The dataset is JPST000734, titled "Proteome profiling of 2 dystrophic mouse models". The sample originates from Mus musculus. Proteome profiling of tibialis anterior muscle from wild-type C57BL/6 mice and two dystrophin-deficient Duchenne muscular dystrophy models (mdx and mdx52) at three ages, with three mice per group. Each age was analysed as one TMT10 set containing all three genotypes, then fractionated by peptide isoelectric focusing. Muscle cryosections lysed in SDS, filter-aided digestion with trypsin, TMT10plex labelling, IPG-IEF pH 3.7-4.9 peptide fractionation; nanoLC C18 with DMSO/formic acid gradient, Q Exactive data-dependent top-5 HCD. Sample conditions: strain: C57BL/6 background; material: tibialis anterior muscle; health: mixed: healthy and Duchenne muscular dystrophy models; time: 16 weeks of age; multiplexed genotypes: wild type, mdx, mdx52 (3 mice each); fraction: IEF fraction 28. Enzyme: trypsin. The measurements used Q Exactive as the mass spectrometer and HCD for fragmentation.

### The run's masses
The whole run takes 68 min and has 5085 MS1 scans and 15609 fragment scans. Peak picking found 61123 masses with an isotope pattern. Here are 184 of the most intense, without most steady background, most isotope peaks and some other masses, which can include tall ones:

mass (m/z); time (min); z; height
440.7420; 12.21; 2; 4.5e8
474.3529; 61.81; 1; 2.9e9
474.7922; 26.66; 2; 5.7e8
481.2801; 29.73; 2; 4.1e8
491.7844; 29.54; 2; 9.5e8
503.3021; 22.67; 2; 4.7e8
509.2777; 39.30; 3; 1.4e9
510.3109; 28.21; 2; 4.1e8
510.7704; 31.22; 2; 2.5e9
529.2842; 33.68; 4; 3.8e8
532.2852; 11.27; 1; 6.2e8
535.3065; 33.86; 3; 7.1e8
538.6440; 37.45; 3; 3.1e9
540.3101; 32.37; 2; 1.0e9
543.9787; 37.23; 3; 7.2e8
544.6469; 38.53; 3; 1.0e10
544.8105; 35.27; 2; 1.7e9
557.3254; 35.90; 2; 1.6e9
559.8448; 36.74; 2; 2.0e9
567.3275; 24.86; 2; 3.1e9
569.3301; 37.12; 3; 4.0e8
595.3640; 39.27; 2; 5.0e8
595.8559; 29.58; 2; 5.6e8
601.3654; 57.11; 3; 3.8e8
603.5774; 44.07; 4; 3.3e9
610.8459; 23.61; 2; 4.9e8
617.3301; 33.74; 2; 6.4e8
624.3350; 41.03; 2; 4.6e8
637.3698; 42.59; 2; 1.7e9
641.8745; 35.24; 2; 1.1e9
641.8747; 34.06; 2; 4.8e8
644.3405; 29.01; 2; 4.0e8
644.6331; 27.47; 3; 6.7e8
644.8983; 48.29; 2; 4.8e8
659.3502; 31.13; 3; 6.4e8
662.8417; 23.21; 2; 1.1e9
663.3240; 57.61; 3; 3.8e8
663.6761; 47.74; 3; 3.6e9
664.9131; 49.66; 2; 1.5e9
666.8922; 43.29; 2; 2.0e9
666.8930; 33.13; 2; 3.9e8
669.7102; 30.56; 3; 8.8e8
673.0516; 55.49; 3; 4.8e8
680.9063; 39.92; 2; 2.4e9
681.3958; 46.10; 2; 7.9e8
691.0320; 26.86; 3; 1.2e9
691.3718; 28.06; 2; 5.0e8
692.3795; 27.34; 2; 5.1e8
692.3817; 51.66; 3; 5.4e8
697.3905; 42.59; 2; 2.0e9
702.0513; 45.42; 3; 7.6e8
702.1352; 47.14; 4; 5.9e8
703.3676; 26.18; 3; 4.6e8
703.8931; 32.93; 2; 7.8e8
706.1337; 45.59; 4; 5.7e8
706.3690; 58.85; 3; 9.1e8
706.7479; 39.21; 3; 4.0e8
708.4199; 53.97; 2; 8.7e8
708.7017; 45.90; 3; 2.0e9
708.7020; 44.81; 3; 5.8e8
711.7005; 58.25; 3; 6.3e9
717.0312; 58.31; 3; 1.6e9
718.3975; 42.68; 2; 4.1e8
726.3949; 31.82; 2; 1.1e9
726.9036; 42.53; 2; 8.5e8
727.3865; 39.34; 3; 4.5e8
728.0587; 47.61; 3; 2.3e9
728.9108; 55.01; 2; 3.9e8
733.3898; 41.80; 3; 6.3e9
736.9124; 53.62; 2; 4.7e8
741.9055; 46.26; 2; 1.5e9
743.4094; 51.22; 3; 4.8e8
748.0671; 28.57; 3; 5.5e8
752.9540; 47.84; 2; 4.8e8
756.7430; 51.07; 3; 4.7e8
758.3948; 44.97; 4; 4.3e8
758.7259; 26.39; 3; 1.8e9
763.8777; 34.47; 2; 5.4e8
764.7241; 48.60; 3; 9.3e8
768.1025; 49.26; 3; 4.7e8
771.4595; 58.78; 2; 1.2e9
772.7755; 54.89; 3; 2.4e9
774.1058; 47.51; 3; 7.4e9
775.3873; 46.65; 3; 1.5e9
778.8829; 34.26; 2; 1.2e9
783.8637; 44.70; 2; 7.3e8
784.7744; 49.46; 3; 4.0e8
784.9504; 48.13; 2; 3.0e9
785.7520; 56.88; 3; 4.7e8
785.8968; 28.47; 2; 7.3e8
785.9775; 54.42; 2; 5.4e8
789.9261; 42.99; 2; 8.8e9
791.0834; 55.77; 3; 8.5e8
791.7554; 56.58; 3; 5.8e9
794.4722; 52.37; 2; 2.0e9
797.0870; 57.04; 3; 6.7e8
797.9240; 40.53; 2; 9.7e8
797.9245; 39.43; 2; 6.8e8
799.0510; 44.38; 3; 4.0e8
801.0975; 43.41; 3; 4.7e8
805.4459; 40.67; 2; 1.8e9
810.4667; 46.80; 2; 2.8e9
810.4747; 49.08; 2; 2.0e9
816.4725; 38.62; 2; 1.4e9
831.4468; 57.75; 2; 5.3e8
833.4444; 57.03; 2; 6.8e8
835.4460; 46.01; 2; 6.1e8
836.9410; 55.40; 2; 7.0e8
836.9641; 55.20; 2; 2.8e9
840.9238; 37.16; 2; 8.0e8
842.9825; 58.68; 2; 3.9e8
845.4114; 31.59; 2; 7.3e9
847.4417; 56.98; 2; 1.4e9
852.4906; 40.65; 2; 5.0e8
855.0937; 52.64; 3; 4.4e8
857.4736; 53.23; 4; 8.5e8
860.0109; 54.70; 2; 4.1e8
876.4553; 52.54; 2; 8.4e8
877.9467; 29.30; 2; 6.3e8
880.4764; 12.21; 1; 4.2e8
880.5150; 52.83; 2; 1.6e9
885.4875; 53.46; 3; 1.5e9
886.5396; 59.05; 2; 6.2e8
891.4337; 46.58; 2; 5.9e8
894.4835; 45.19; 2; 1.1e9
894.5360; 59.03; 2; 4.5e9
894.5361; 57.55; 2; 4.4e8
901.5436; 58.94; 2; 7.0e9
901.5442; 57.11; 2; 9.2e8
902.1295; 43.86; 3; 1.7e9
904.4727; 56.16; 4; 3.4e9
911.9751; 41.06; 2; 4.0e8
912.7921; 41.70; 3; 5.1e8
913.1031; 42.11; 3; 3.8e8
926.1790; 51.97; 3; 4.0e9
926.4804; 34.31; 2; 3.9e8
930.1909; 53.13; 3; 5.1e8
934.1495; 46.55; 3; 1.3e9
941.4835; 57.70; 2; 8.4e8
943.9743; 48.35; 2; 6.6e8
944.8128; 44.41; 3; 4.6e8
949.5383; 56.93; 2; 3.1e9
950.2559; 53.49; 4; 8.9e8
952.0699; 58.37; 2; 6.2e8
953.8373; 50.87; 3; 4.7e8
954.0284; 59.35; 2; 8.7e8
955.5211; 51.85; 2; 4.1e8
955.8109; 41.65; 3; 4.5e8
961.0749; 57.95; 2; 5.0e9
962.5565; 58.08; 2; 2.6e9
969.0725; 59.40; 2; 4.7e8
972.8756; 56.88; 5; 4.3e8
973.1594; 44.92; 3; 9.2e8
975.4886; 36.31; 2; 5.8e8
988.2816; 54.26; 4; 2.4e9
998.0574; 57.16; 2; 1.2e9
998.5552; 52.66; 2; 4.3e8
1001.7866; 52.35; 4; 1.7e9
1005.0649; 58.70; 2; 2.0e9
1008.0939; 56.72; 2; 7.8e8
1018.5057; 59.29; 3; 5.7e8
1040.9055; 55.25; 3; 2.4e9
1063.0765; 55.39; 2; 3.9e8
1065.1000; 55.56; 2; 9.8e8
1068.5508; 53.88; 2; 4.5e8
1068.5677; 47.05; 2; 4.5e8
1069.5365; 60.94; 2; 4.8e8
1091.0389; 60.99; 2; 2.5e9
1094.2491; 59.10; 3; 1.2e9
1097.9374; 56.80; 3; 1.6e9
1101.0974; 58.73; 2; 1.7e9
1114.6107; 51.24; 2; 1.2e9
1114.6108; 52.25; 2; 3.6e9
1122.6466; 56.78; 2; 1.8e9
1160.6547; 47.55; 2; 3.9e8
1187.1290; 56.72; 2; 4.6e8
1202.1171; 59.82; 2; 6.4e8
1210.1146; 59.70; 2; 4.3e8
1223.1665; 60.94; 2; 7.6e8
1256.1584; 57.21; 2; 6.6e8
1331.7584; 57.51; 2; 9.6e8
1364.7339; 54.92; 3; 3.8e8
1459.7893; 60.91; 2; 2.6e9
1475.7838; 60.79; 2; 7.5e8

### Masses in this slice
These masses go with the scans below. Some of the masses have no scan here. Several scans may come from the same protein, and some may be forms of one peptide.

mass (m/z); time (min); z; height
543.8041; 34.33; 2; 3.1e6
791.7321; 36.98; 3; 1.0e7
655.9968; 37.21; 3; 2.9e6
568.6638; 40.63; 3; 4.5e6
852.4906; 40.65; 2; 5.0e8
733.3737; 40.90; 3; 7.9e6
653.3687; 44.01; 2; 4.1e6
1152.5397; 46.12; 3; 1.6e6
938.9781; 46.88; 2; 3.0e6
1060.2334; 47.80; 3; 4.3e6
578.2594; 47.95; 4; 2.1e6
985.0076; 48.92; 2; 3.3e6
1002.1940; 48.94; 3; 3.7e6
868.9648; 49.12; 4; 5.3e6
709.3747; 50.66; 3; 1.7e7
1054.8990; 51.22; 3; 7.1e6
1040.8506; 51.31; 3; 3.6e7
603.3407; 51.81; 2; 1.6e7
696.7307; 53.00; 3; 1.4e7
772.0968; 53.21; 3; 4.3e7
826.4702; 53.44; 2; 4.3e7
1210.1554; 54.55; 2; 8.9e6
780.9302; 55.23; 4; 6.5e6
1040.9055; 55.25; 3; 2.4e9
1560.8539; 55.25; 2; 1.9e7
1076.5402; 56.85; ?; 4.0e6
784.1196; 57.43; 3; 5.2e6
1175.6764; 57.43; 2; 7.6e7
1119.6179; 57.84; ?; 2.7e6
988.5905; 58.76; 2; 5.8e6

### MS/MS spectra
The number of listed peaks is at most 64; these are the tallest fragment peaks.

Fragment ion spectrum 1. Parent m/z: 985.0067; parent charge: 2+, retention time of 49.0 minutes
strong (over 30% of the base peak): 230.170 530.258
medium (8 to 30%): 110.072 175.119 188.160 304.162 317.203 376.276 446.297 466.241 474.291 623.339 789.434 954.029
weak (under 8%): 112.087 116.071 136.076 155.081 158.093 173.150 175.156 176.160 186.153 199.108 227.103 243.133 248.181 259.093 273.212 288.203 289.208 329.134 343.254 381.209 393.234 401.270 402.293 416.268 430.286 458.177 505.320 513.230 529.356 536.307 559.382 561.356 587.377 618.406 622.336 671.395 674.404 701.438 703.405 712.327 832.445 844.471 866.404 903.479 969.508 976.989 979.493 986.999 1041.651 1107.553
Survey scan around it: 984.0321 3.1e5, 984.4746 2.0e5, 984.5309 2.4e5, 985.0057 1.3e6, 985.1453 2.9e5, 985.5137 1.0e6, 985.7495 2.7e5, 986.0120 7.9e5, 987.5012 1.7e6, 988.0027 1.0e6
Putative IDs:
1) [TMT6plex]-PFLSDNLTNDSC[Carbamidomethyl]K[TMT6plex] | 99%
Protein: Titin (Ttn, A2ASS6)
Marked peaks: cleaved tag 230.170; y1 376.276; a2 446.297; b2 474.291; y2 536.307; a3 559.382; b3 587.377; y3 623.339; b4 674.404; b5 789.434; b6 903.479

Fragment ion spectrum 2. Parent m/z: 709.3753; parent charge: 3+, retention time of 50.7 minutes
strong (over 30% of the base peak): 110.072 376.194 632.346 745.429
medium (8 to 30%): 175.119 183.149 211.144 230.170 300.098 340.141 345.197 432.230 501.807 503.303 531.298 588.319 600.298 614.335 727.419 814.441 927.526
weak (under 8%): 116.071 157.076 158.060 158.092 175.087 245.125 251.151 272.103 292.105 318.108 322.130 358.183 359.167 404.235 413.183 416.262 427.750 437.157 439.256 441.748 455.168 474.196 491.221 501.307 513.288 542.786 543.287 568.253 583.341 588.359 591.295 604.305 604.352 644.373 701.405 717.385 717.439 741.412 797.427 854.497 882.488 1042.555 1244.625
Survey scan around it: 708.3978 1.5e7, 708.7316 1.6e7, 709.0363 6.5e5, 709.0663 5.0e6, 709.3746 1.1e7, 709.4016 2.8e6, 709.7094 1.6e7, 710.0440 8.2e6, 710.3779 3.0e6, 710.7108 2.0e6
Putative IDs:
1) [TMT6plex]-DSVTLHW[Oxidation]DLPLIDGGSR | 90%
Protein: Titin (Ttn, A2ASS6)
Marked peaks: imm H 110.072; y1-NH3 158.092; y1 175.119; internal LP-CO 183.149; internal LP 211.144; cleaved tag 230.170; y2-NH3 245.125; internal LH 251.151; internal W[Oxidation]D 318.108; internal HW[Oxidation] 340.141; b1 345.197; y4-H2O 358.183; y4-NH3 359.167; y4 376.194; a2 404.235; b2 432.230; internal DLPL 439.256; b6^2 441.748; internal HW[Oxidation]D 455.168; y5-NH3 474.196; y5 491.221; a3 503.303; b3-H2O 513.288; b3 531.298; b7^2 542.786; b7^2 M+1 543.287; internal LHW[Oxidation]D 568.253; b8-H2O^2 591.295; b8^2 600.298; y6 604.305; a4 604.352; b4-H2O 614.335; b4 632.346; y7 717.385; a5 717.439; b5-H2O 727.419; b5 745.429; y8 814.441; a6 854.497; b6 882.488; y9 927.526; y10 1042.555; y11 1244.625

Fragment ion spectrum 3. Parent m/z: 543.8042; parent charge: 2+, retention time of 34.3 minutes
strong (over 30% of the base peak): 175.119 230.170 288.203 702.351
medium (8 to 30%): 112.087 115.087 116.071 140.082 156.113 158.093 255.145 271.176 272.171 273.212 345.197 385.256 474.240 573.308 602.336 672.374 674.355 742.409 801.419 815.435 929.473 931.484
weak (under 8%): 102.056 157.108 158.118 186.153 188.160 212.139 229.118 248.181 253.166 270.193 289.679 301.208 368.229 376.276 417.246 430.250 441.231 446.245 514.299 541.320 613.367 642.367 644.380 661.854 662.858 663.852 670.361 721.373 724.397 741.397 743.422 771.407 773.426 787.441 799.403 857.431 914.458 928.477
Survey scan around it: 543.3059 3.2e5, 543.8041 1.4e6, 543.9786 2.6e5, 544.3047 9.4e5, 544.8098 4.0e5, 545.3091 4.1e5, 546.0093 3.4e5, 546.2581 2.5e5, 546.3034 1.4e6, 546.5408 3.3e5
Putative IDs:
1) [TMT6plex]-DEVELPR | 99%
Protein: Titin (Ttn, A2ASS6)
Marked peaks: imm E 102.056; imm R-NH3 112.087; y1-H2O 157.108; y1-NH3 158.093; y1 175.119; internal EV 229.118; cleaved tag 230.170; y2-NH3 255.145; y2 272.171; b1 345.197; y3-NH3 368.229; y3 385.256; a2 446.245; b2 474.240; y4 514.299; b3 573.308; y5 613.367; a4 674.355; b4 702.351; y6-H2O 724.397; y6 742.409; a5 787.441; b5 815.435

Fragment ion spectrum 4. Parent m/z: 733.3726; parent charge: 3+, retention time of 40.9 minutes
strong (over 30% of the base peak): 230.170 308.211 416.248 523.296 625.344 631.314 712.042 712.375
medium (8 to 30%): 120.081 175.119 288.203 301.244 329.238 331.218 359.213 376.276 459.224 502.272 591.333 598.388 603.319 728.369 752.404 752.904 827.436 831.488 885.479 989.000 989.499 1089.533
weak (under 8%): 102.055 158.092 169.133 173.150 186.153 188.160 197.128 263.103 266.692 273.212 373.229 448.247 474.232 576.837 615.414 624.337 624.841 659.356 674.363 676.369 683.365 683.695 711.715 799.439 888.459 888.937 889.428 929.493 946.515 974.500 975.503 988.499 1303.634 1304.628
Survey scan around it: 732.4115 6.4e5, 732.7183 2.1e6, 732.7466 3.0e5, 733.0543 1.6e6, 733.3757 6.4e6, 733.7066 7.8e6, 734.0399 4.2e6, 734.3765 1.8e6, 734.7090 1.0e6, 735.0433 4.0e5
Putative IDs:
1) [TMT6plex]-EE[Methyl]EPVFDVDSEM[Oxidation]RK[TMT6plex] | 65%
2) [TMT6plex]-E[Methyl]EEPVFDVDSEM[Oxidation]RK[TMT6plex] | 20%
Protein: Titin (Ttn, A2ASS6)
Marked peaks (top candidate): imm E 102.055; imm F 120.081; cleaved tag 230.170; y2^2 266.692; a1 331.218; b1 359.213; y1 376.276; y5-CH4SO^2 416.248; y5^2 448.247; internal PVFD 459.224; b2 502.272; a3 603.319; y3-CH4SO 615.414; b3 631.314; precursor-CH4SO^3 712.042; precursor-CH4SO^3 M+1 712.375; b4 728.369; a5 799.439; b5 827.436; y5-CH4SO 831.488; a6 946.515; b6 974.500; b6 M+1 975.503; b7 1089.533; b9 1303.634; b9 M+1 1304.628

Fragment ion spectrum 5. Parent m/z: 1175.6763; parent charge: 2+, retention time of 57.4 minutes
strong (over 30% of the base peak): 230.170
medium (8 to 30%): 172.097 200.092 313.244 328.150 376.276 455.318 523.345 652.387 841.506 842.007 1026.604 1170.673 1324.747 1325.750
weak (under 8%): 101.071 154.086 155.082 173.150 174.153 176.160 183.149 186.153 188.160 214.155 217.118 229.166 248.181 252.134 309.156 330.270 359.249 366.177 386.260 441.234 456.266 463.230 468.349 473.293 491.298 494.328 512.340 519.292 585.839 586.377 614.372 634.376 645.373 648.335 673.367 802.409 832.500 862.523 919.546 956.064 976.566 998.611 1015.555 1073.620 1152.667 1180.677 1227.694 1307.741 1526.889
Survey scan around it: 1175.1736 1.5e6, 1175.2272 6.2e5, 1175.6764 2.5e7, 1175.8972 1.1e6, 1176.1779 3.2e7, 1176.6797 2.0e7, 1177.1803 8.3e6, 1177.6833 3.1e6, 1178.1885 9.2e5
Putative IDs:
1) [TMT6plex]-VQILDK[Succinyl]PGPPGGPIEFK[TMT6plex] | 85%
Protein: Titin (Ttn, A2ASS6)
Marked peaks: imm Q 101.071; cleaved tag 230.170; internal PGP 252.134; internal GPPG 309.156; y1-NH3 359.249; y1 376.276; internal PGPPGG 463.230; internal PPGGPI 519.292; y2 523.345; y9^2 585.839; y3-H2O 634.376; y3 652.387; y5 862.523; y6 919.546; y7 976.566; a6 998.611; b6 1026.604; y8 1073.620; y9-H2O 1152.667; y9 1170.673; b8 1180.677; y10 1227.694; y11 1324.747; y11 M+1 1325.750

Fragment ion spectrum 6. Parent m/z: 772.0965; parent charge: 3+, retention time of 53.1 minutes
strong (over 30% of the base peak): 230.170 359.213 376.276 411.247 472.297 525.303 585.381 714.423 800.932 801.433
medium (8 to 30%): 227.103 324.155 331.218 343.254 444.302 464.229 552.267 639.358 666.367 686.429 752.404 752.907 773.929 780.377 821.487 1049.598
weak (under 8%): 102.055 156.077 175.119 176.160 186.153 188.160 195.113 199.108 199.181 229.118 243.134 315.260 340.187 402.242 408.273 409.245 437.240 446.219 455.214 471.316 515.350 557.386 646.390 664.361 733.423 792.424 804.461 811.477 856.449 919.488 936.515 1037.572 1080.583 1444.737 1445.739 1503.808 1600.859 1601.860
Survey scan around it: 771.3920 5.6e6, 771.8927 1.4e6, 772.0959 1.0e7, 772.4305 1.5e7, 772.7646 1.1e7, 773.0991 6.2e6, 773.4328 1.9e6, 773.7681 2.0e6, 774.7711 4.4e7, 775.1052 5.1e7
Putative IDs:
1) [TMT6plex]-EILEPPEIDLDASMRK[TMT6plex] | 99%
Protein: Titin (Ttn, A2ASS6)
Marked peaks: imm E 102.055; internal PP 195.113; internal EP-CO 199.108; internal EP 227.103; internal ID 229.118; cleaved tag 230.170; internal LE 243.134; internal EPP 324.155; a1 331.218; internal LEP 340.187; b1 359.213; y1 376.276; y5-H2O^2 402.242; y5^2 411.247; internal LEPP 437.240; a2 444.302; internal ASMR 446.219; internal PEID 455.214; b2 472.297; y2-NH3 515.350; y7^2 525.303; internal PPEID 552.267; a3 557.386; b3 585.381; y9^2 639.358; y3-NH3 646.390; a4 686.429; b4 714.423; y4-NH3 733.423; y11^2 752.404; y11^2 M+1 752.907; y12-NH3^2 792.424; y12^2 800.932; y12^2 M+1 801.433; y5-NH3 804.461; b5 811.477; y5 821.487; y13-H2O^2 856.449; y6-NH3 919.488; y6 936.515; b7 1037.572; y7 1049.598; y11 1503.808; y12 1600.859; y12 M+1 1601.860

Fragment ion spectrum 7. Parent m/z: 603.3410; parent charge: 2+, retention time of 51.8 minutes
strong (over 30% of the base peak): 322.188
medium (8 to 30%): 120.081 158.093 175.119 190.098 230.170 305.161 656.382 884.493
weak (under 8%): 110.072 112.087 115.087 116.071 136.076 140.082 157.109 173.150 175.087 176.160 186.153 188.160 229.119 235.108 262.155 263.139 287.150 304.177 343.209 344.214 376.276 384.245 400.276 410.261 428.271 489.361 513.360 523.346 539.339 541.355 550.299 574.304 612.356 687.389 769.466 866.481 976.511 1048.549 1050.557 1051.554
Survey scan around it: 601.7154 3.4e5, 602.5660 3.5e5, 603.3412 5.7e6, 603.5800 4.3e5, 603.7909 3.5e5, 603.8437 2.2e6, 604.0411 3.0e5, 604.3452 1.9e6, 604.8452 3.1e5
Putative IDs:
1) [TMT6plex]-PTLDLDFR | 99%
Protein: Titin (Ttn, A2ASS6)
Marked peaks: imm R-NH3 112.087; imm F 120.081; y1-H2O 157.109; y1-NH3 158.093; y1 175.119; internal LD 229.119; cleaved tag 230.170; y2-H2O 304.177; y2-NH3 305.161; y2 322.188; a2 400.276; b2-H2O 410.261; b2 428.271; a3 513.360; b3-H2O 523.346; b3 541.355; y4 550.299; b4 656.382; b5 769.466; b6-H2O 866.481; b6 884.493

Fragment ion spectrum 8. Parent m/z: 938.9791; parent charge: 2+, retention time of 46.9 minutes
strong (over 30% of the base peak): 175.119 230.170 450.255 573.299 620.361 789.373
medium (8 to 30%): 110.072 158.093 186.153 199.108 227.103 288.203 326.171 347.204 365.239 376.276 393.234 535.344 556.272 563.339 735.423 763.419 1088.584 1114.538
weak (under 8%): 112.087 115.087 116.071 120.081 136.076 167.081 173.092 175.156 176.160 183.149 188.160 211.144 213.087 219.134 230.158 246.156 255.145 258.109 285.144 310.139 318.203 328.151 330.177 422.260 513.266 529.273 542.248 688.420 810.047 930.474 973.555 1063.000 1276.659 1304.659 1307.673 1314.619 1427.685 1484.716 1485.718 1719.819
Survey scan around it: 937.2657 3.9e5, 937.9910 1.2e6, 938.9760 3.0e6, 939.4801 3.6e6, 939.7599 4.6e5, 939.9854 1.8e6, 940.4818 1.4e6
Putative IDs:
1) [TMT6plex]-YGIGE[Methyl]PLDSEPETAR | 90%
Protein: Titin (Ttn, A2ASS6)
Marked peaks: imm R-NH3 112.087; imm Y 136.076; y1-NH3 158.093; internal TA 173.092; y1 175.119; internal PL-CO 183.149; internal EP-CO 199.108; internal PL 211.144; internal EP 227.103; cleaved tag 230.170; y2 246.156; internal PET-H2O 310.139; internal PLD 326.171; internal PET 328.151; y3-NH3 330.177; y3 347.204; a1 365.239; b1 393.234; a2 422.260; b2 450.255; a3 535.344; internal PLDSE 542.248; y5-NH3 556.272; b3 563.339; y5 573.299; b4 620.361; a5 735.423; b5 763.419; y7 789.373; precursor-NH3^2 930.474; b7 973.555; b8 1088.584; y10 1114.538; a10 1276.659; b10 1304.659; y12 1314.619; y14 1484.716; y14 M+1 1485.718

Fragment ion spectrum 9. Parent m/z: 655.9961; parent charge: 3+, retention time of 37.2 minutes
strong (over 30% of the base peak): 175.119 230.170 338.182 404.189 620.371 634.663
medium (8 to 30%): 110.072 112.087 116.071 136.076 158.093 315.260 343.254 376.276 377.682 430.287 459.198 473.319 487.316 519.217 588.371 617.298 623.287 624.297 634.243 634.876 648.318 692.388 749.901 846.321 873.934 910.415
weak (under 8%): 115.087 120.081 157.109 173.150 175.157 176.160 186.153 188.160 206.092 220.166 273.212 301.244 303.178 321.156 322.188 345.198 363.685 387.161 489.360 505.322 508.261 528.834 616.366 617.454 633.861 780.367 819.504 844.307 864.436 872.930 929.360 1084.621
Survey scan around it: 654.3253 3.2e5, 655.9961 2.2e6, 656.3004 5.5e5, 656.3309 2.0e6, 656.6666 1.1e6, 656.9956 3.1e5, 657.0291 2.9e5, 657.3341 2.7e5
Putative IDs:
1) [TMT6plex]-LSWK[TMT6plex]M[Oxidation]PDDDGGDR | 98%
Protein: Titin (Ttn, A2ASS6)
Marked peaks: imm R-NH3 112.087; y1-H2O 157.109; y1-NH3 158.093; y1 175.119; cleaved tag 230.170; a1 315.260; b1 343.254; y4-NH3 387.161; y4 404.189; b2 430.287; b4^2 487.316; y5 519.217; a3 588.371; b3 616.366; y6 634.243; precursor-CH4SO^3 634.663; y8 846.321; y9-CH4SO 929.360

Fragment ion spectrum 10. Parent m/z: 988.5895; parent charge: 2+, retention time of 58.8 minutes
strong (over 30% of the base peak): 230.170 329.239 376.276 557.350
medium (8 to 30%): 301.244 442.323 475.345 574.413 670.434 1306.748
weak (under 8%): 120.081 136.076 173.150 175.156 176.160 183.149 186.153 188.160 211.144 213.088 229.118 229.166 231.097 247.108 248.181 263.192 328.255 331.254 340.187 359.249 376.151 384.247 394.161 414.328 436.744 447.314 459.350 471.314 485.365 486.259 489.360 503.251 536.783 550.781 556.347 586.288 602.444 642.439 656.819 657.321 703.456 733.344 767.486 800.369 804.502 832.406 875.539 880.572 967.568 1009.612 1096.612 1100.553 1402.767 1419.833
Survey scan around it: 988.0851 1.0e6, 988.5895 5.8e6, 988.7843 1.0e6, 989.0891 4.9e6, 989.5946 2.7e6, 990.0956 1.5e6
Putative IDs:
1) [TMT6plex]-VIDLPLEYTEVVK[TMT6plex] | 99%
Protein: Titin (Ttn, A2ASS6)
Marked peaks: imm Y 136.076; internal LP-CO 183.149; internal LP 211.144; internal TE-H2O 213.088; internal ID 229.118; cleaved tag 230.170; internal TE 231.097; a1 301.244; b1 329.239; internal PLE 340.187; y1-NH3 359.249; internal EYT-H2O 376.151; y1 376.276; internal EYT 394.161; a2 414.328; b2 442.323; y2 475.345; internal PLEY 503.251; b3 557.350; y3 574.413; a4 642.439; b4 670.434; y4 703.456; internal PLEYTE 733.344; b5 767.486; y5 804.502; b6 880.572; y6 967.568; b7 1009.612; y7 1096.612; y9 1306.748; b10 1402.767; y10 1419.833

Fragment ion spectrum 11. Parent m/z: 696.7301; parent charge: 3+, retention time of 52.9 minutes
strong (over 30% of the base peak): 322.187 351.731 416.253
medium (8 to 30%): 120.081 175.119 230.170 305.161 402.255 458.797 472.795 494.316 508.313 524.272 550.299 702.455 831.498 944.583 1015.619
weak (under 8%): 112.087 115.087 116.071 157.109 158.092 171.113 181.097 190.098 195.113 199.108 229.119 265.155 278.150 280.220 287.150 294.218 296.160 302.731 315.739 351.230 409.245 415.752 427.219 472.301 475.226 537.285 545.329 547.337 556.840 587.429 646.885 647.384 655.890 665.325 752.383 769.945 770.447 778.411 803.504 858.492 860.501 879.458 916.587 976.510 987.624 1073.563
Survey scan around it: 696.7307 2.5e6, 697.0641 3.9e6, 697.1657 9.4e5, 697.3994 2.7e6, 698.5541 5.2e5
Compared with scan 7, this peptide measures about 882.50 Da heavier. Shared peaks include that scan's y1, y2 and y4.
Putative IDs:
1) [TMT6plex]-K[TMT6plex]DELAPPTLDLDFR | 99%
Protein: Titin (Ttn, A2ASS6)
Marked peaks: imm R-NH3 112.087; imm F 120.081; y1-H2O 157.109; y1-NH3 158.092; internal PT-CO 171.113; y1 175.119; internal PT-H2O 181.097; internal PP 195.113; internal PT 199.108; internal LD 229.119; cleaved tag 230.170; internal PPT-H2O 278.150; b1^2 294.218; internal PPT 296.160; y2-NH3 305.161; y2 322.187; b2^2 351.731; internal PPTL 409.245; b3^2 416.253; internal PTLD 427.219; b4^2 472.795; b5^2 508.313; internal PPTLD 524.272; y9^2 537.285; y4 550.299; b6^2 556.840; b1 587.429; b8-H2O^2 646.885; b8-H2O^2 M+1 647.384; b8^2 655.890; y5 665.325; b2 702.455; b10^2 769.945; b10^2 M+1 770.447; y6 778.411; a3 803.504; b3 831.498; y7 879.458; a4 916.587; b4 944.583; y8 976.510; a5 987.624; b5 1015.619; y9 1073.563

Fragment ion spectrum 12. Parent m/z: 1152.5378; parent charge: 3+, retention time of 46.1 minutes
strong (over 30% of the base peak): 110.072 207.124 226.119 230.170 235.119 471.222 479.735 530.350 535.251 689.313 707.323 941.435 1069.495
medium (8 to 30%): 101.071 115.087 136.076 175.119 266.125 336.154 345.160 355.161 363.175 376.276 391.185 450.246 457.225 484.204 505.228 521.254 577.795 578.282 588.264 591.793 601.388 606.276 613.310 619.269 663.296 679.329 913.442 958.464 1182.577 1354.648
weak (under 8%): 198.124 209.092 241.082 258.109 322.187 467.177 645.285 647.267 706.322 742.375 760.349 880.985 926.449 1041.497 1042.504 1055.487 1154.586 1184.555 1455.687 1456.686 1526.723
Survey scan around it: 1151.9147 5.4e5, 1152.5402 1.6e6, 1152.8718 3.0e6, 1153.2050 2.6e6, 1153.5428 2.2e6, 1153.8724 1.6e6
Putative IDs:
1) [TMT6plex]-C[Carbamidomethyl]N[Deamidated]TTPHQIPQEEYTATGLEENAQYQFR | 99%
Protein: Titin (Ttn, A2ASS6)
Marked peaks: imm Q 101.071; imm H 110.072; imm Y 136.076; y1 175.119; internal PQ-CO 198.124; internal PH-CO 207.124; internal PQ 226.119; cleaved tag 230.170; internal PH 235.119; internal QE 258.109; internal HQ 266.125; y2 322.187; internal YTA 336.154; internal PQE 355.161; internal PHQ 363.175; y3 450.246; b6^2 471.222; internal PQEE 484.204; b2 505.228; b7^2 535.251; a3 578.282; b3-H2O 588.264; b8^2 591.793; b3 606.276; y4 613.310; internal PQEEY 647.267; a4 679.329; b4-H2O 689.313; b4 707.323; b11-NH3^2 760.349; a6 913.442; y7 926.449; b6 941.435; a7 1041.497; a7 M+1 1042.504; y8 1055.487; b7 1069.495; a8 1154.586; b8 1182.577; y11 1354.648; y12 1455.687; y12 M+1 1456.686; y13 1526.723

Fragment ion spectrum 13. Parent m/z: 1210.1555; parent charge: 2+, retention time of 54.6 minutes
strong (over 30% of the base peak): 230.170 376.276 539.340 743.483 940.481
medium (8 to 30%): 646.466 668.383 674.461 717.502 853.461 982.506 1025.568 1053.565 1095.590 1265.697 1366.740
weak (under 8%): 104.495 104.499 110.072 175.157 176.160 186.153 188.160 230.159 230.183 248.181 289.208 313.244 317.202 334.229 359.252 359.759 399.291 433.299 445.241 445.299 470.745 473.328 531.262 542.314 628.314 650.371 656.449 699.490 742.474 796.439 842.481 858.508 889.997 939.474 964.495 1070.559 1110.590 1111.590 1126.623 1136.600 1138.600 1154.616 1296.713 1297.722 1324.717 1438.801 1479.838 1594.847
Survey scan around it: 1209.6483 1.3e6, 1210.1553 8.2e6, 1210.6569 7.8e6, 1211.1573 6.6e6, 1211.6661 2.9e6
Putative IDs:
1) [TMT6plex]-SK[TMT6plex]C[Trioxidation]DITGLIEGQEYK[TMT6plex] | 90%
Protein: Titin (Ttn, A2ASS6)
Marked peaks: cleaved tag 230.170; a1 289.208; b1 317.202; y1-NH3 359.252; y1 376.276; y2 539.340; a2 646.466; y3-H2O 650.371; b2-H2O 656.449; y3 668.383; b2 674.461; y4 796.439; y5 853.461; b4 940.481; y6-H2O 964.495; y6 982.506; a5 1025.568; b5 1053.565; y7 1095.590; a6 1126.623; b6-H2O 1136.600; b6 1154.616; y9 1265.697; b8 1324.717; y10 1366.740; y11 1479.838; y12 1594.847

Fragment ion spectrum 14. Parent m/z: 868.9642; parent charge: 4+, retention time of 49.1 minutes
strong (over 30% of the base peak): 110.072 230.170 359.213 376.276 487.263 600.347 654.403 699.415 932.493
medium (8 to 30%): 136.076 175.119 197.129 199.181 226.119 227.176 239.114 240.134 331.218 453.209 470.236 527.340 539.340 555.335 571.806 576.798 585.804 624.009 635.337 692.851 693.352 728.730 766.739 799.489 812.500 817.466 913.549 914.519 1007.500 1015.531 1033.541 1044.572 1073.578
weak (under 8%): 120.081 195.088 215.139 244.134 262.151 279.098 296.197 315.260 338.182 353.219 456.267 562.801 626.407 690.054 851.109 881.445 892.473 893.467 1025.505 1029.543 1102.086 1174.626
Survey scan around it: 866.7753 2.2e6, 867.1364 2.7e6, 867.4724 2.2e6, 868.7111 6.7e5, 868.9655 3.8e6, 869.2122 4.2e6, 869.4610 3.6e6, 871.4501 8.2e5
Putative IDs:
1) [TMT6plex]-EPVVYDTHVN[Deamidated]K[TMT6plex]QVVDDTC[Carbamidomethyl]TLVIPQSR with an M+1 precursor | 90%
Protein: Titin (Ttn, A2ASS6)
Marked peaks: imm H 110.072; imm Y 136.076; y1 175.119; internal PV 197.129; internal TL 215.139; internal PQ 226.119; cleaved tag 230.170; internal TH 239.114; y4^2 244.134; y2 262.151; internal YD 279.098; internal PVV 296.197; a1 331.218; internal THV 338.182; b1 359.213; internal DTHV 453.209; b2 456.267; y4-NH3 470.236; y4 487.263; a3 527.340; b3 555.335; b8-H2O^2 576.798; b8^2 585.804; y5 600.347; b12^3 624.009; a4 626.407; b9^2 635.337; b4 654.403; b14^3 690.054; b10^2 692.851; b10^2 M+1 693.352; y6 699.415; b16^3 766.739; y7 812.500; b5 817.466; y8 913.549; b6 932.493; b7-H2O 1015.531; b7 1033.541; y16^2 1044.572; y9 1073.578; y17^2 1102.086; y10 1174.626

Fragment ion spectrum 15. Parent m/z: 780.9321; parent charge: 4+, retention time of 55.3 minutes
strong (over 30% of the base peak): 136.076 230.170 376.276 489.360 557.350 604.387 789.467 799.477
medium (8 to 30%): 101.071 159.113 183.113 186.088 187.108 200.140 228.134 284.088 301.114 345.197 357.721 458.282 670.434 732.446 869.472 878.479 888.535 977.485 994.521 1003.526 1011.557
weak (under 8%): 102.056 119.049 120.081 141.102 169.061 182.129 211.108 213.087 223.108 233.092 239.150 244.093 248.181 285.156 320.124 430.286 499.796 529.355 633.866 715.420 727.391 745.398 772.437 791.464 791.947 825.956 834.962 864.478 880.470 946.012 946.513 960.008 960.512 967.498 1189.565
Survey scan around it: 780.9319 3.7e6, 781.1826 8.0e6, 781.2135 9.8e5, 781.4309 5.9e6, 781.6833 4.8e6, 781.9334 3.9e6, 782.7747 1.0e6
Putative IDs:
1) [TMT6plex]-DLVIEPDVRPAFSSYSVQVGQDLK[TMT6plex] | 99%
Protein: Titin (Ttn, A2ASS6)
Marked peaks: imm Q 101.071; imm E 102.056; imm F 120.081; imm Y 136.076; internal SV-CO 159.113; internal GQ 186.088; internal SV 187.108; internal VQ-CO 200.140; internal PD 213.087; internal VQ 228.134; cleaved tag 230.170; internal QD 244.093; internal QVG 285.156; internal GQD 301.114; b1 345.197; y4-H2O^2 357.721; y1 376.276; a2 430.286; b2 458.282; y2 489.360; y7-H2O^2 499.796; a3 529.355; b3 557.350; y3 604.387; b9^2 633.866; b4 670.434; y4-NH3 715.420; y4 732.446; y5-NH3 772.437; y5 789.467; b5 799.477; b13-H2O^2 825.956; b13^2 834.962; b14-H2O^2 869.472; b14^2 878.479; y6 888.535; b15^2 960.008; b15^2 M+1 960.512; b16-H2O^2 994.521; b16^2 1003.526; b7 1011.557

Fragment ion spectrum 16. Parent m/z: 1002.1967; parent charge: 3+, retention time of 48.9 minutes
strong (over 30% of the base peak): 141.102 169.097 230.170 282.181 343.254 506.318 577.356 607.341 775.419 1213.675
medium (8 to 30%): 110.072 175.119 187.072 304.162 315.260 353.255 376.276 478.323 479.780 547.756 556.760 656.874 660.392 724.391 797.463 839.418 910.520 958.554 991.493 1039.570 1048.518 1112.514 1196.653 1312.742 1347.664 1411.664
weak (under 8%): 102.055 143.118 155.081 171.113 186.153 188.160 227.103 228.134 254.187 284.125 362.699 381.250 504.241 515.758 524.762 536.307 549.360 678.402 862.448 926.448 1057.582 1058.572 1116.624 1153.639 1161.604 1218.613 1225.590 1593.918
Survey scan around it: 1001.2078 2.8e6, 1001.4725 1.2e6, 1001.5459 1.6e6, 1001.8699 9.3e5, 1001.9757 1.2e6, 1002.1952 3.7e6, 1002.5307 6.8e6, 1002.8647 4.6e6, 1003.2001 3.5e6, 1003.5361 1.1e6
Putative IDs:
1) [TMT6plex]-IYAM[Oxidation]N[Deamidated]SEGLGEPALVPGTPK[TMT6plex]AEER | 99%
Protein: Titin (Ttn, A2ASS6)
Marked peaks: imm E 102.055; internal PA-CO 141.102; internal GL-CO 143.118; internal PG 155.081; internal PA 169.097; internal GL 171.113; y1 175.119; internal EG 187.072; internal EP 227.103; internal GLG 228.134; cleaved tag 230.170; internal PAL 282.181; internal GEP 284.125; y2 304.162; a1 315.260; b1 343.254; internal PALV 381.250; a2 478.323; y6^2 479.780; y4 504.241; b2 506.318; a3 549.360; b3 577.356; y9^2 607.341; y10^2 656.874; b4-CH4SO 660.392; b4 724.391; b5-CH4SO 775.419; y13^2 797.463; b5 839.418; b6-CH4SO 862.448; b6 926.448; y6 958.554; b7-CH4SO 991.493; b8-CH4SO 1048.518; b8 1112.514; y8 1116.624; b9-CH4SO 1161.604; y9-NH3 1196.653; y9 1213.675; b9 1225.590; y10 1312.742; b11-CH4SO 1347.664; b11 1411.664; y13 1593.918

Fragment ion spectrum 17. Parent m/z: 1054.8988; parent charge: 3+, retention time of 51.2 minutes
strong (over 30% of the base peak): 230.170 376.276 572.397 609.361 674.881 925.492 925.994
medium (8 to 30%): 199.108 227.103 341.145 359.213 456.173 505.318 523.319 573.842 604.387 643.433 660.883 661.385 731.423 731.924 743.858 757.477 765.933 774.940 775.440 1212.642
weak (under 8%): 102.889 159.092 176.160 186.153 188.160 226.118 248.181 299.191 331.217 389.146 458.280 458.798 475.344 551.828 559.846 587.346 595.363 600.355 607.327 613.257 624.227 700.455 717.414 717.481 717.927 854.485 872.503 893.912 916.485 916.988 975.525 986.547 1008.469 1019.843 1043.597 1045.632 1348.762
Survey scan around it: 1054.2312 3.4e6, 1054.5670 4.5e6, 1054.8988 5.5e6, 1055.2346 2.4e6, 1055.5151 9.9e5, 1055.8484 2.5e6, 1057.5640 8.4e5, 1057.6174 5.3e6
Putative IDs:
1) [TMT6plex]-EVTK[TMT6plex]ETAMLSWDVPENDGGAPVK[TMT6plex] with an M+2 precursor | 99%
Protein: Titin (Ttn, A2ASS6)
Marked peaks: imm W 159.092; internal PE-CO 199.108; internal GAP 226.118; internal PE 227.103; cleaved tag 230.170; a1 331.217; internal PEN 341.145; b1 359.213; y1 376.276; internal SWD 389.146; internal PEND 456.173; b2 458.280; b4^2 458.798; y2 475.344; b5^2 523.319; y3 572.397; b6^2 573.842; b7-H2O^2 600.355; b7^2 609.361; y4 643.433; b8^2 674.881; y5 700.455; b9^2 731.423; b9^2 M+1 731.924; y6 757.477; b10-H2O^2 765.933; b10^2 774.940; b10^2 M+1 775.440; y7-H2O 854.485; y7 872.503; b12-H2O^2 916.485; b12-H2O^2 M+1 916.988; b12^2 925.492; b12^2 M+1 925.994; y8 986.547; b5 1045.632; y10 1212.642; b8 1348.762

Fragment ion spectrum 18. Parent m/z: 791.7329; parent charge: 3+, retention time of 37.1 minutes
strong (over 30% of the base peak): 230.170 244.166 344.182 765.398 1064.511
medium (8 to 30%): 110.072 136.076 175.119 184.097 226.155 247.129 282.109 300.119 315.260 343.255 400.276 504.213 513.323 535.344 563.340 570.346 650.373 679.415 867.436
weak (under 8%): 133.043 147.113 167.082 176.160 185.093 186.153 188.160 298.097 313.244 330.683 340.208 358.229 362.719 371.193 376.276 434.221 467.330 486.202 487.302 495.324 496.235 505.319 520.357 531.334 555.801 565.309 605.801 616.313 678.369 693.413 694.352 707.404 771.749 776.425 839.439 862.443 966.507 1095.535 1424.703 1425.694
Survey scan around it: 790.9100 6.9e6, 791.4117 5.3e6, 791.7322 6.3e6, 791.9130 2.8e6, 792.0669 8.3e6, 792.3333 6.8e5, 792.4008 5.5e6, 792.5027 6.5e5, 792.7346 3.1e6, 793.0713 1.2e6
Putative IDs:
1) [TMT6plex]-IGYSDPSDVPDK[Succinyl]HC[Carbamidomethyl]PK[TMT6plex] | 80%
Protein: Titin (Ttn, A2ASS6), if the peptide is right
Marked peaks: imm H 110.072; imm C(cam) 133.043; imm Y 136.076; cleaved tag 230.170; internal SDP-H2O 282.109; internal SDP 300.119; a1 315.260; b1 343.255; y1 376.276; b2 400.276; a3 535.344; b3 563.340; b4 650.373; b5 765.398; b8 1064.511; y9 1424.703; y9 M+1 1425.694

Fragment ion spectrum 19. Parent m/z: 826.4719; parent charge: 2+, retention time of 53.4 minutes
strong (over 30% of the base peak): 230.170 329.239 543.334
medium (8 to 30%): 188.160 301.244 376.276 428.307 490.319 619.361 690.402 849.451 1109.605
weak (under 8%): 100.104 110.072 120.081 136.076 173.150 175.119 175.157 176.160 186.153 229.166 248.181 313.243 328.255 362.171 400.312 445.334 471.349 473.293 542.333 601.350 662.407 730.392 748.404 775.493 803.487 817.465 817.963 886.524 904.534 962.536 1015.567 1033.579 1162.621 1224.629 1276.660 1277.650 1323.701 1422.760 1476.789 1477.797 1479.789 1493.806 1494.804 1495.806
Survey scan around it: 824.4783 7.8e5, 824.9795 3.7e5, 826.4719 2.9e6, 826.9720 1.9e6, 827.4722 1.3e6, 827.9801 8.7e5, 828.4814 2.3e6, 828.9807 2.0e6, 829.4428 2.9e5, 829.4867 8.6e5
Putative IDs:
1) [TMT6plex]-VVDFLTEENK[TMT6plex] | 99%
Protein: Titin (Ttn, A2ASS6)
Marked peaks: imm F 120.081; cleaved tag 230.170; a1 301.244; b1 329.239; internal VDF 362.171; y1 376.276; a2 400.312; b2 428.307; y2-NH3 473.293; y2 490.319; b3 543.334; y3-H2O 601.350; y3 619.361; a4 662.407; b4 690.402; y4-H2O 730.392; y4 748.404; a5 775.493; b5 803.487; precursor-H2O^2 817.465; precursor-NH3^2 817.963; y5 849.451; b6-H2O 886.524; b6 904.534; y6 962.536; b7-H2O 1015.567; b7 1033.579; y7 1109.605; b8 1162.621; y8 1224.629; b9 1276.660; y9 1323.701

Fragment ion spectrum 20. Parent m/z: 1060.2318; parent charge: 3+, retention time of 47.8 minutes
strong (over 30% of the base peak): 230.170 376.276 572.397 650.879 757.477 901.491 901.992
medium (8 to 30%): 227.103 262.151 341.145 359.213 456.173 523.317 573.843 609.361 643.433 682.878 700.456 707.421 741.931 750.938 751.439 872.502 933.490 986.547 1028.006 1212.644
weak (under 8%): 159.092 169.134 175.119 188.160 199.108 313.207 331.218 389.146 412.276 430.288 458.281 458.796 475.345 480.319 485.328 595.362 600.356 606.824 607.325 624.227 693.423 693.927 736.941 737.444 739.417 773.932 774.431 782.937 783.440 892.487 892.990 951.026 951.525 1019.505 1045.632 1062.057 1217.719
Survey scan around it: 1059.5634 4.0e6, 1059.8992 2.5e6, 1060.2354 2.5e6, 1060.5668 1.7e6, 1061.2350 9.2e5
Putative IDs:
1) [TMT6plex]-EVTK[TMT6plex]ETAM[Oxidation]LSWDVPENDGGAPVK[TMT6plex] with an M+2 precursor | 99%
Protein: Titin (Ttn, A2ASS6)
Marked peaks: imm W 159.092; internal PE-CO 199.108; internal PE 227.103; cleaved tag 230.170; a1 331.218; internal PEN 341.145; b1 359.213; y1 376.276; internal SWD 389.146; a2 430.288; internal PEND 456.173; b2 458.281; b4^2 458.796; y2 475.345; b5^2 523.317; y3 572.397; b6^2 573.843; b7-H2O^2 600.356; y10^2 606.824; y10^2 M+1 607.325; b7^2 609.361; y4 643.433; b8^2 682.878; y5 700.456; b9^2 739.417; y6 757.477; b10-H2O^2 773.932; b10-H2O^2 M+1 774.431; b10^2 782.937; b10^2 M+1 783.440; y7 872.502; b12^2 933.490; y8 986.547; b5 1045.632; y10 1212.644; b7 1217.719

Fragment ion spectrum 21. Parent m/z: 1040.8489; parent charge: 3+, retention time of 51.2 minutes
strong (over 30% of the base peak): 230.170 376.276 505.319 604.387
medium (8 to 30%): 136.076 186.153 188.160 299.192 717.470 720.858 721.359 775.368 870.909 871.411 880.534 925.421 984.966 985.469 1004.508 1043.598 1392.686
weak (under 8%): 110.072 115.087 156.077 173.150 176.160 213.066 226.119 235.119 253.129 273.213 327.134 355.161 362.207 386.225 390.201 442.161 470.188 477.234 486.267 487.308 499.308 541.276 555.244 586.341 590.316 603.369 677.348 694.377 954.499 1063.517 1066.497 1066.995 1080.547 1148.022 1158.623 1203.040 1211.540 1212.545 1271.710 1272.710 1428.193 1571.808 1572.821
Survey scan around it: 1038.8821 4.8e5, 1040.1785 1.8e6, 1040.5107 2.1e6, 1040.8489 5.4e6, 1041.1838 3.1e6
Putative IDs:
1) [TMT6plex]-C[Carbamidomethyl]SLSW[Trp->Kynurenin]GRPQEDGGADIDYYIVEK[TMT6plex] | 85%
Protein: Titin (Ttn, A2ASS6)
Marked peaks: imm Y 136.076; cleaved tag 230.170; internal PQE 355.161; a1 362.207; y1 376.276; b1 390.201; internal DYY 442.161; internal PQED 470.188; b2 477.234; y2-H2O 487.308; y2 505.319; internal IDYY 555.244; b3 590.316; y3 604.387; b4 677.348; y4 717.470; b11^2 775.368; y5 880.534; b15^2 925.421; y6 1043.598; b7-NH3 1063.517; b7 1080.547; y7 1158.623; y8 1271.710; y8 M+1 1272.710; y12 1571.808; y12 M+1 1572.821

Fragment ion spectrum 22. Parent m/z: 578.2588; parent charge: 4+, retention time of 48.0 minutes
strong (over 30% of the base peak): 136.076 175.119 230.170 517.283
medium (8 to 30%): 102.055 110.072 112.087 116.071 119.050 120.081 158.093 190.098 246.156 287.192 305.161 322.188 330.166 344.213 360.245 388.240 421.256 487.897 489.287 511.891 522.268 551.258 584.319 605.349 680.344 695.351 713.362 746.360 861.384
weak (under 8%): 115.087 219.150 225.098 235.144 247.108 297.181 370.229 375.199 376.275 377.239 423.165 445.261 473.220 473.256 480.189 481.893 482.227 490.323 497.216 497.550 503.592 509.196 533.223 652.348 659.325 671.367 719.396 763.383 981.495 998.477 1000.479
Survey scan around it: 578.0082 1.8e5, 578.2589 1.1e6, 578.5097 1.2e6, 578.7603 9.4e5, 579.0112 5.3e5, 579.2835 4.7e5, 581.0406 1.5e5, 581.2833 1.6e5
Putative IDs:
1) [TMT6plex]-GTEYTM[Oxidation]SGLTTGDEYVFR, carrying a calcium ion in place of two protons (+37.947 Da) at an undetermined site | 90%
Protein: Titin (Ttn, A2ASS6)
Marked peaks: imm E 102.055; imm R-NH3 112.087; imm F 120.081; imm Y 136.076; y1-NH3 158.093; y1 175.119; cleaved tag 230.170; b1 287.192; y2-NH3 305.161; y2 322.188; a2 360.245; b2-H2O 370.229; b2 388.240; y3 421.256; a3 489.287; b3 517.283; y4 584.319; a4 652.348; b4 680.344; y5-H2O 695.351; y5 713.362; b5-H2O 763.383

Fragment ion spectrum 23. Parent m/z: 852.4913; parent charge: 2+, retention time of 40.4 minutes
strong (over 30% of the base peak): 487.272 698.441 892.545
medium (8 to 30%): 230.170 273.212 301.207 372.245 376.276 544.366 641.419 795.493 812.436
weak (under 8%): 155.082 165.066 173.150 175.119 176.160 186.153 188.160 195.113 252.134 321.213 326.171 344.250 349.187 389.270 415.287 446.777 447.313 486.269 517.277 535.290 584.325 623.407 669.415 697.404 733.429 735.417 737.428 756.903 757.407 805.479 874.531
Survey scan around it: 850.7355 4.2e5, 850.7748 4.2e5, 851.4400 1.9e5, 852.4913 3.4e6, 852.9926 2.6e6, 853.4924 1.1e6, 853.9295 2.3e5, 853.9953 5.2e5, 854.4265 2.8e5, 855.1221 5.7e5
Putative IDs:
1) [TMT6plex]-AADPIDPPGPPAK[TMT6plex] | 99%
Protein: Titin (Ttn, A2ASS6)
Marked peaks: internal PG 155.082; internal PP 195.113; cleaved tag 230.170; internal PPG 252.134; a1 273.212; b1 301.207; internal DPI 326.171; a2 344.250; internal PPGP 349.187; b2 372.245; y1 376.276; y7^2 446.777; y2 447.313; b3 487.272; internal PPGPPA 517.277; y3 544.366; b4 584.325; y4-H2O 623.407; y4 641.419; a5 669.415; b5 697.404; y5 698.441; y6 795.493; b6 812.436; y7 892.545

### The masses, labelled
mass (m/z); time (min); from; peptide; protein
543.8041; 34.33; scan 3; [TMT6plex]-DEVELPR; Ttn
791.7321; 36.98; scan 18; [TMT6plex]-IGYSDPSDVPDK[Succinyl]HC[Carbamidomethyl]PK[TMT6plex] (uncertain); Ttn, if the peptide is right
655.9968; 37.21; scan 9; [TMT6plex]-LSWK[TMT6plex]M[Oxidation]PDDDGGDR; Ttn
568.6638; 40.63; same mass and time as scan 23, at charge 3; [TMT6plex]-AADPIDPPGPPAK[TMT6plex]; Ttn
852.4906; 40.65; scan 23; [TMT6plex]-AADPIDPPGPPAK[TMT6plex]; Ttn
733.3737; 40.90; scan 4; [TMT6plex]-EE[Methyl]EPVFDVDSEM[Oxidation]RK[TMT6plex] (site uncertain); Ttn
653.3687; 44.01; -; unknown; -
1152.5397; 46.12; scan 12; [TMT6plex]-C[Carbamidomethyl]N[Deamidated]TTPHQIPQEEYTATGLEENAQYQFR; Ttn
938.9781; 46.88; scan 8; [TMT6plex]-YGIGE[Methyl]PLDSEPETAR; Ttn
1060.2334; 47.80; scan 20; [TMT6plex]-EVTK[TMT6plex]ETAM[Oxidation]LSWDVPENDGGAPVK[TMT6plex] with an M+2 precursor; Ttn
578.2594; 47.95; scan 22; [TMT6plex]-GTEYTM[Oxidation]SGLTTGDEYVFR, carrying a calcium ion in place of two protons (+37.947 Da) at an undetermined site; Ttn
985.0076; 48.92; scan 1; [TMT6plex]-PFLSDNLTNDSC[Carbamidomethyl]K[TMT6plex]; Ttn
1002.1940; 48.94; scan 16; [TMT6plex]-IYAM[Oxidation]N[Deamidated]SEGLGEPALVPGTPK[TMT6plex]AEER; Ttn
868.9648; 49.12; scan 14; [TMT6plex]-EPVVYDTHVN[Deamidated]K[TMT6plex]QVVDDTC[Carbamidomethyl]TLVIPQSR with an M+1 precursor; Ttn
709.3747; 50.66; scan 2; [TMT6plex]-DSVTLHW[Oxidation]DLPLIDGGSR; Ttn
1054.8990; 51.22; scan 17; [TMT6plex]-EVTK[TMT6plex]ETAMLSWDVPENDGGAPVK[TMT6plex] with an M+2 precursor; Ttn
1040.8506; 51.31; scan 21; [TMT6plex]-C[Carbamidomethyl]SLSW[Trp->Kynurenin]GRPQEDGGADIDYYIVEK[TMT6plex]; Ttn
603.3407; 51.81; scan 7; [TMT6plex]-PTLDLDFR; Ttn
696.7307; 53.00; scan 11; [TMT6plex]-K[TMT6plex]DELAPPTLDLDFR; Ttn
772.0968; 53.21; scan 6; [TMT6plex]-EILEPPEIDLDASMRK[TMT6plex]; Ttn
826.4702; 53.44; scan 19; [TMT6plex]-VVDFLTEENK[TMT6plex]; Ttn
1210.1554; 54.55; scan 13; [TMT6plex]-SK[TMT6plex]C[Trioxidation]DITGLIEGQEYK[TMT6plex]; Ttn
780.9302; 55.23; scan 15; [TMT6plex]-DLVIEPDVRPAFSSYSVQVGQDLK[TMT6plex]; Ttn
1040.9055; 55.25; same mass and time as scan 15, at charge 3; [TMT6plex]-DLVIEPDVRPAFSSYSVQVGQDLK[TMT6plex]; Ttn
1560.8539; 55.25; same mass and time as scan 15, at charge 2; [TMT6plex]-DLVIEPDVRPAFSSYSVQVGQDLK[TMT6plex]; Ttn
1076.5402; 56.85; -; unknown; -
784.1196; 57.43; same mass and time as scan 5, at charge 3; [TMT6plex]-VQILDK[Succinyl]PGPPGGPIEFK[TMT6plex]; Ttn
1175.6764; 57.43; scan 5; [TMT6plex]-VQILDK[Succinyl]PGPPGGPIEFK[TMT6plex]; Ttn
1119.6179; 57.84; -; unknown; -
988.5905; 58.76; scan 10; [TMT6plex]-VIDLPLEYTEVVK[TMT6plex]; Ttn

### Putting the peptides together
- Scans 1, 2, 3, 4, 5, 6, 7, 8, 9, 10, 11, 12, 13, 14, 15, 16, 17, 19, 20, 21, 22 and 23: 21 peptides of Titin (Ttn, A2ASS6). These scans cover residues 17041-17055, 17719-17731, 17951-17976, 18086-18100, 18411-18423, 18601-18614, 20388-20403, 21028-21054, 21708-21717, 22671-22687, 23620-23643, 25014-25037, 25407-25413, 27689-27711, 27928-27945, 27970-27983, 28077-28099, 28660-28672, 28749-28765 and 28949-28961 of its 35213 residues. Scan 18 may belong here too.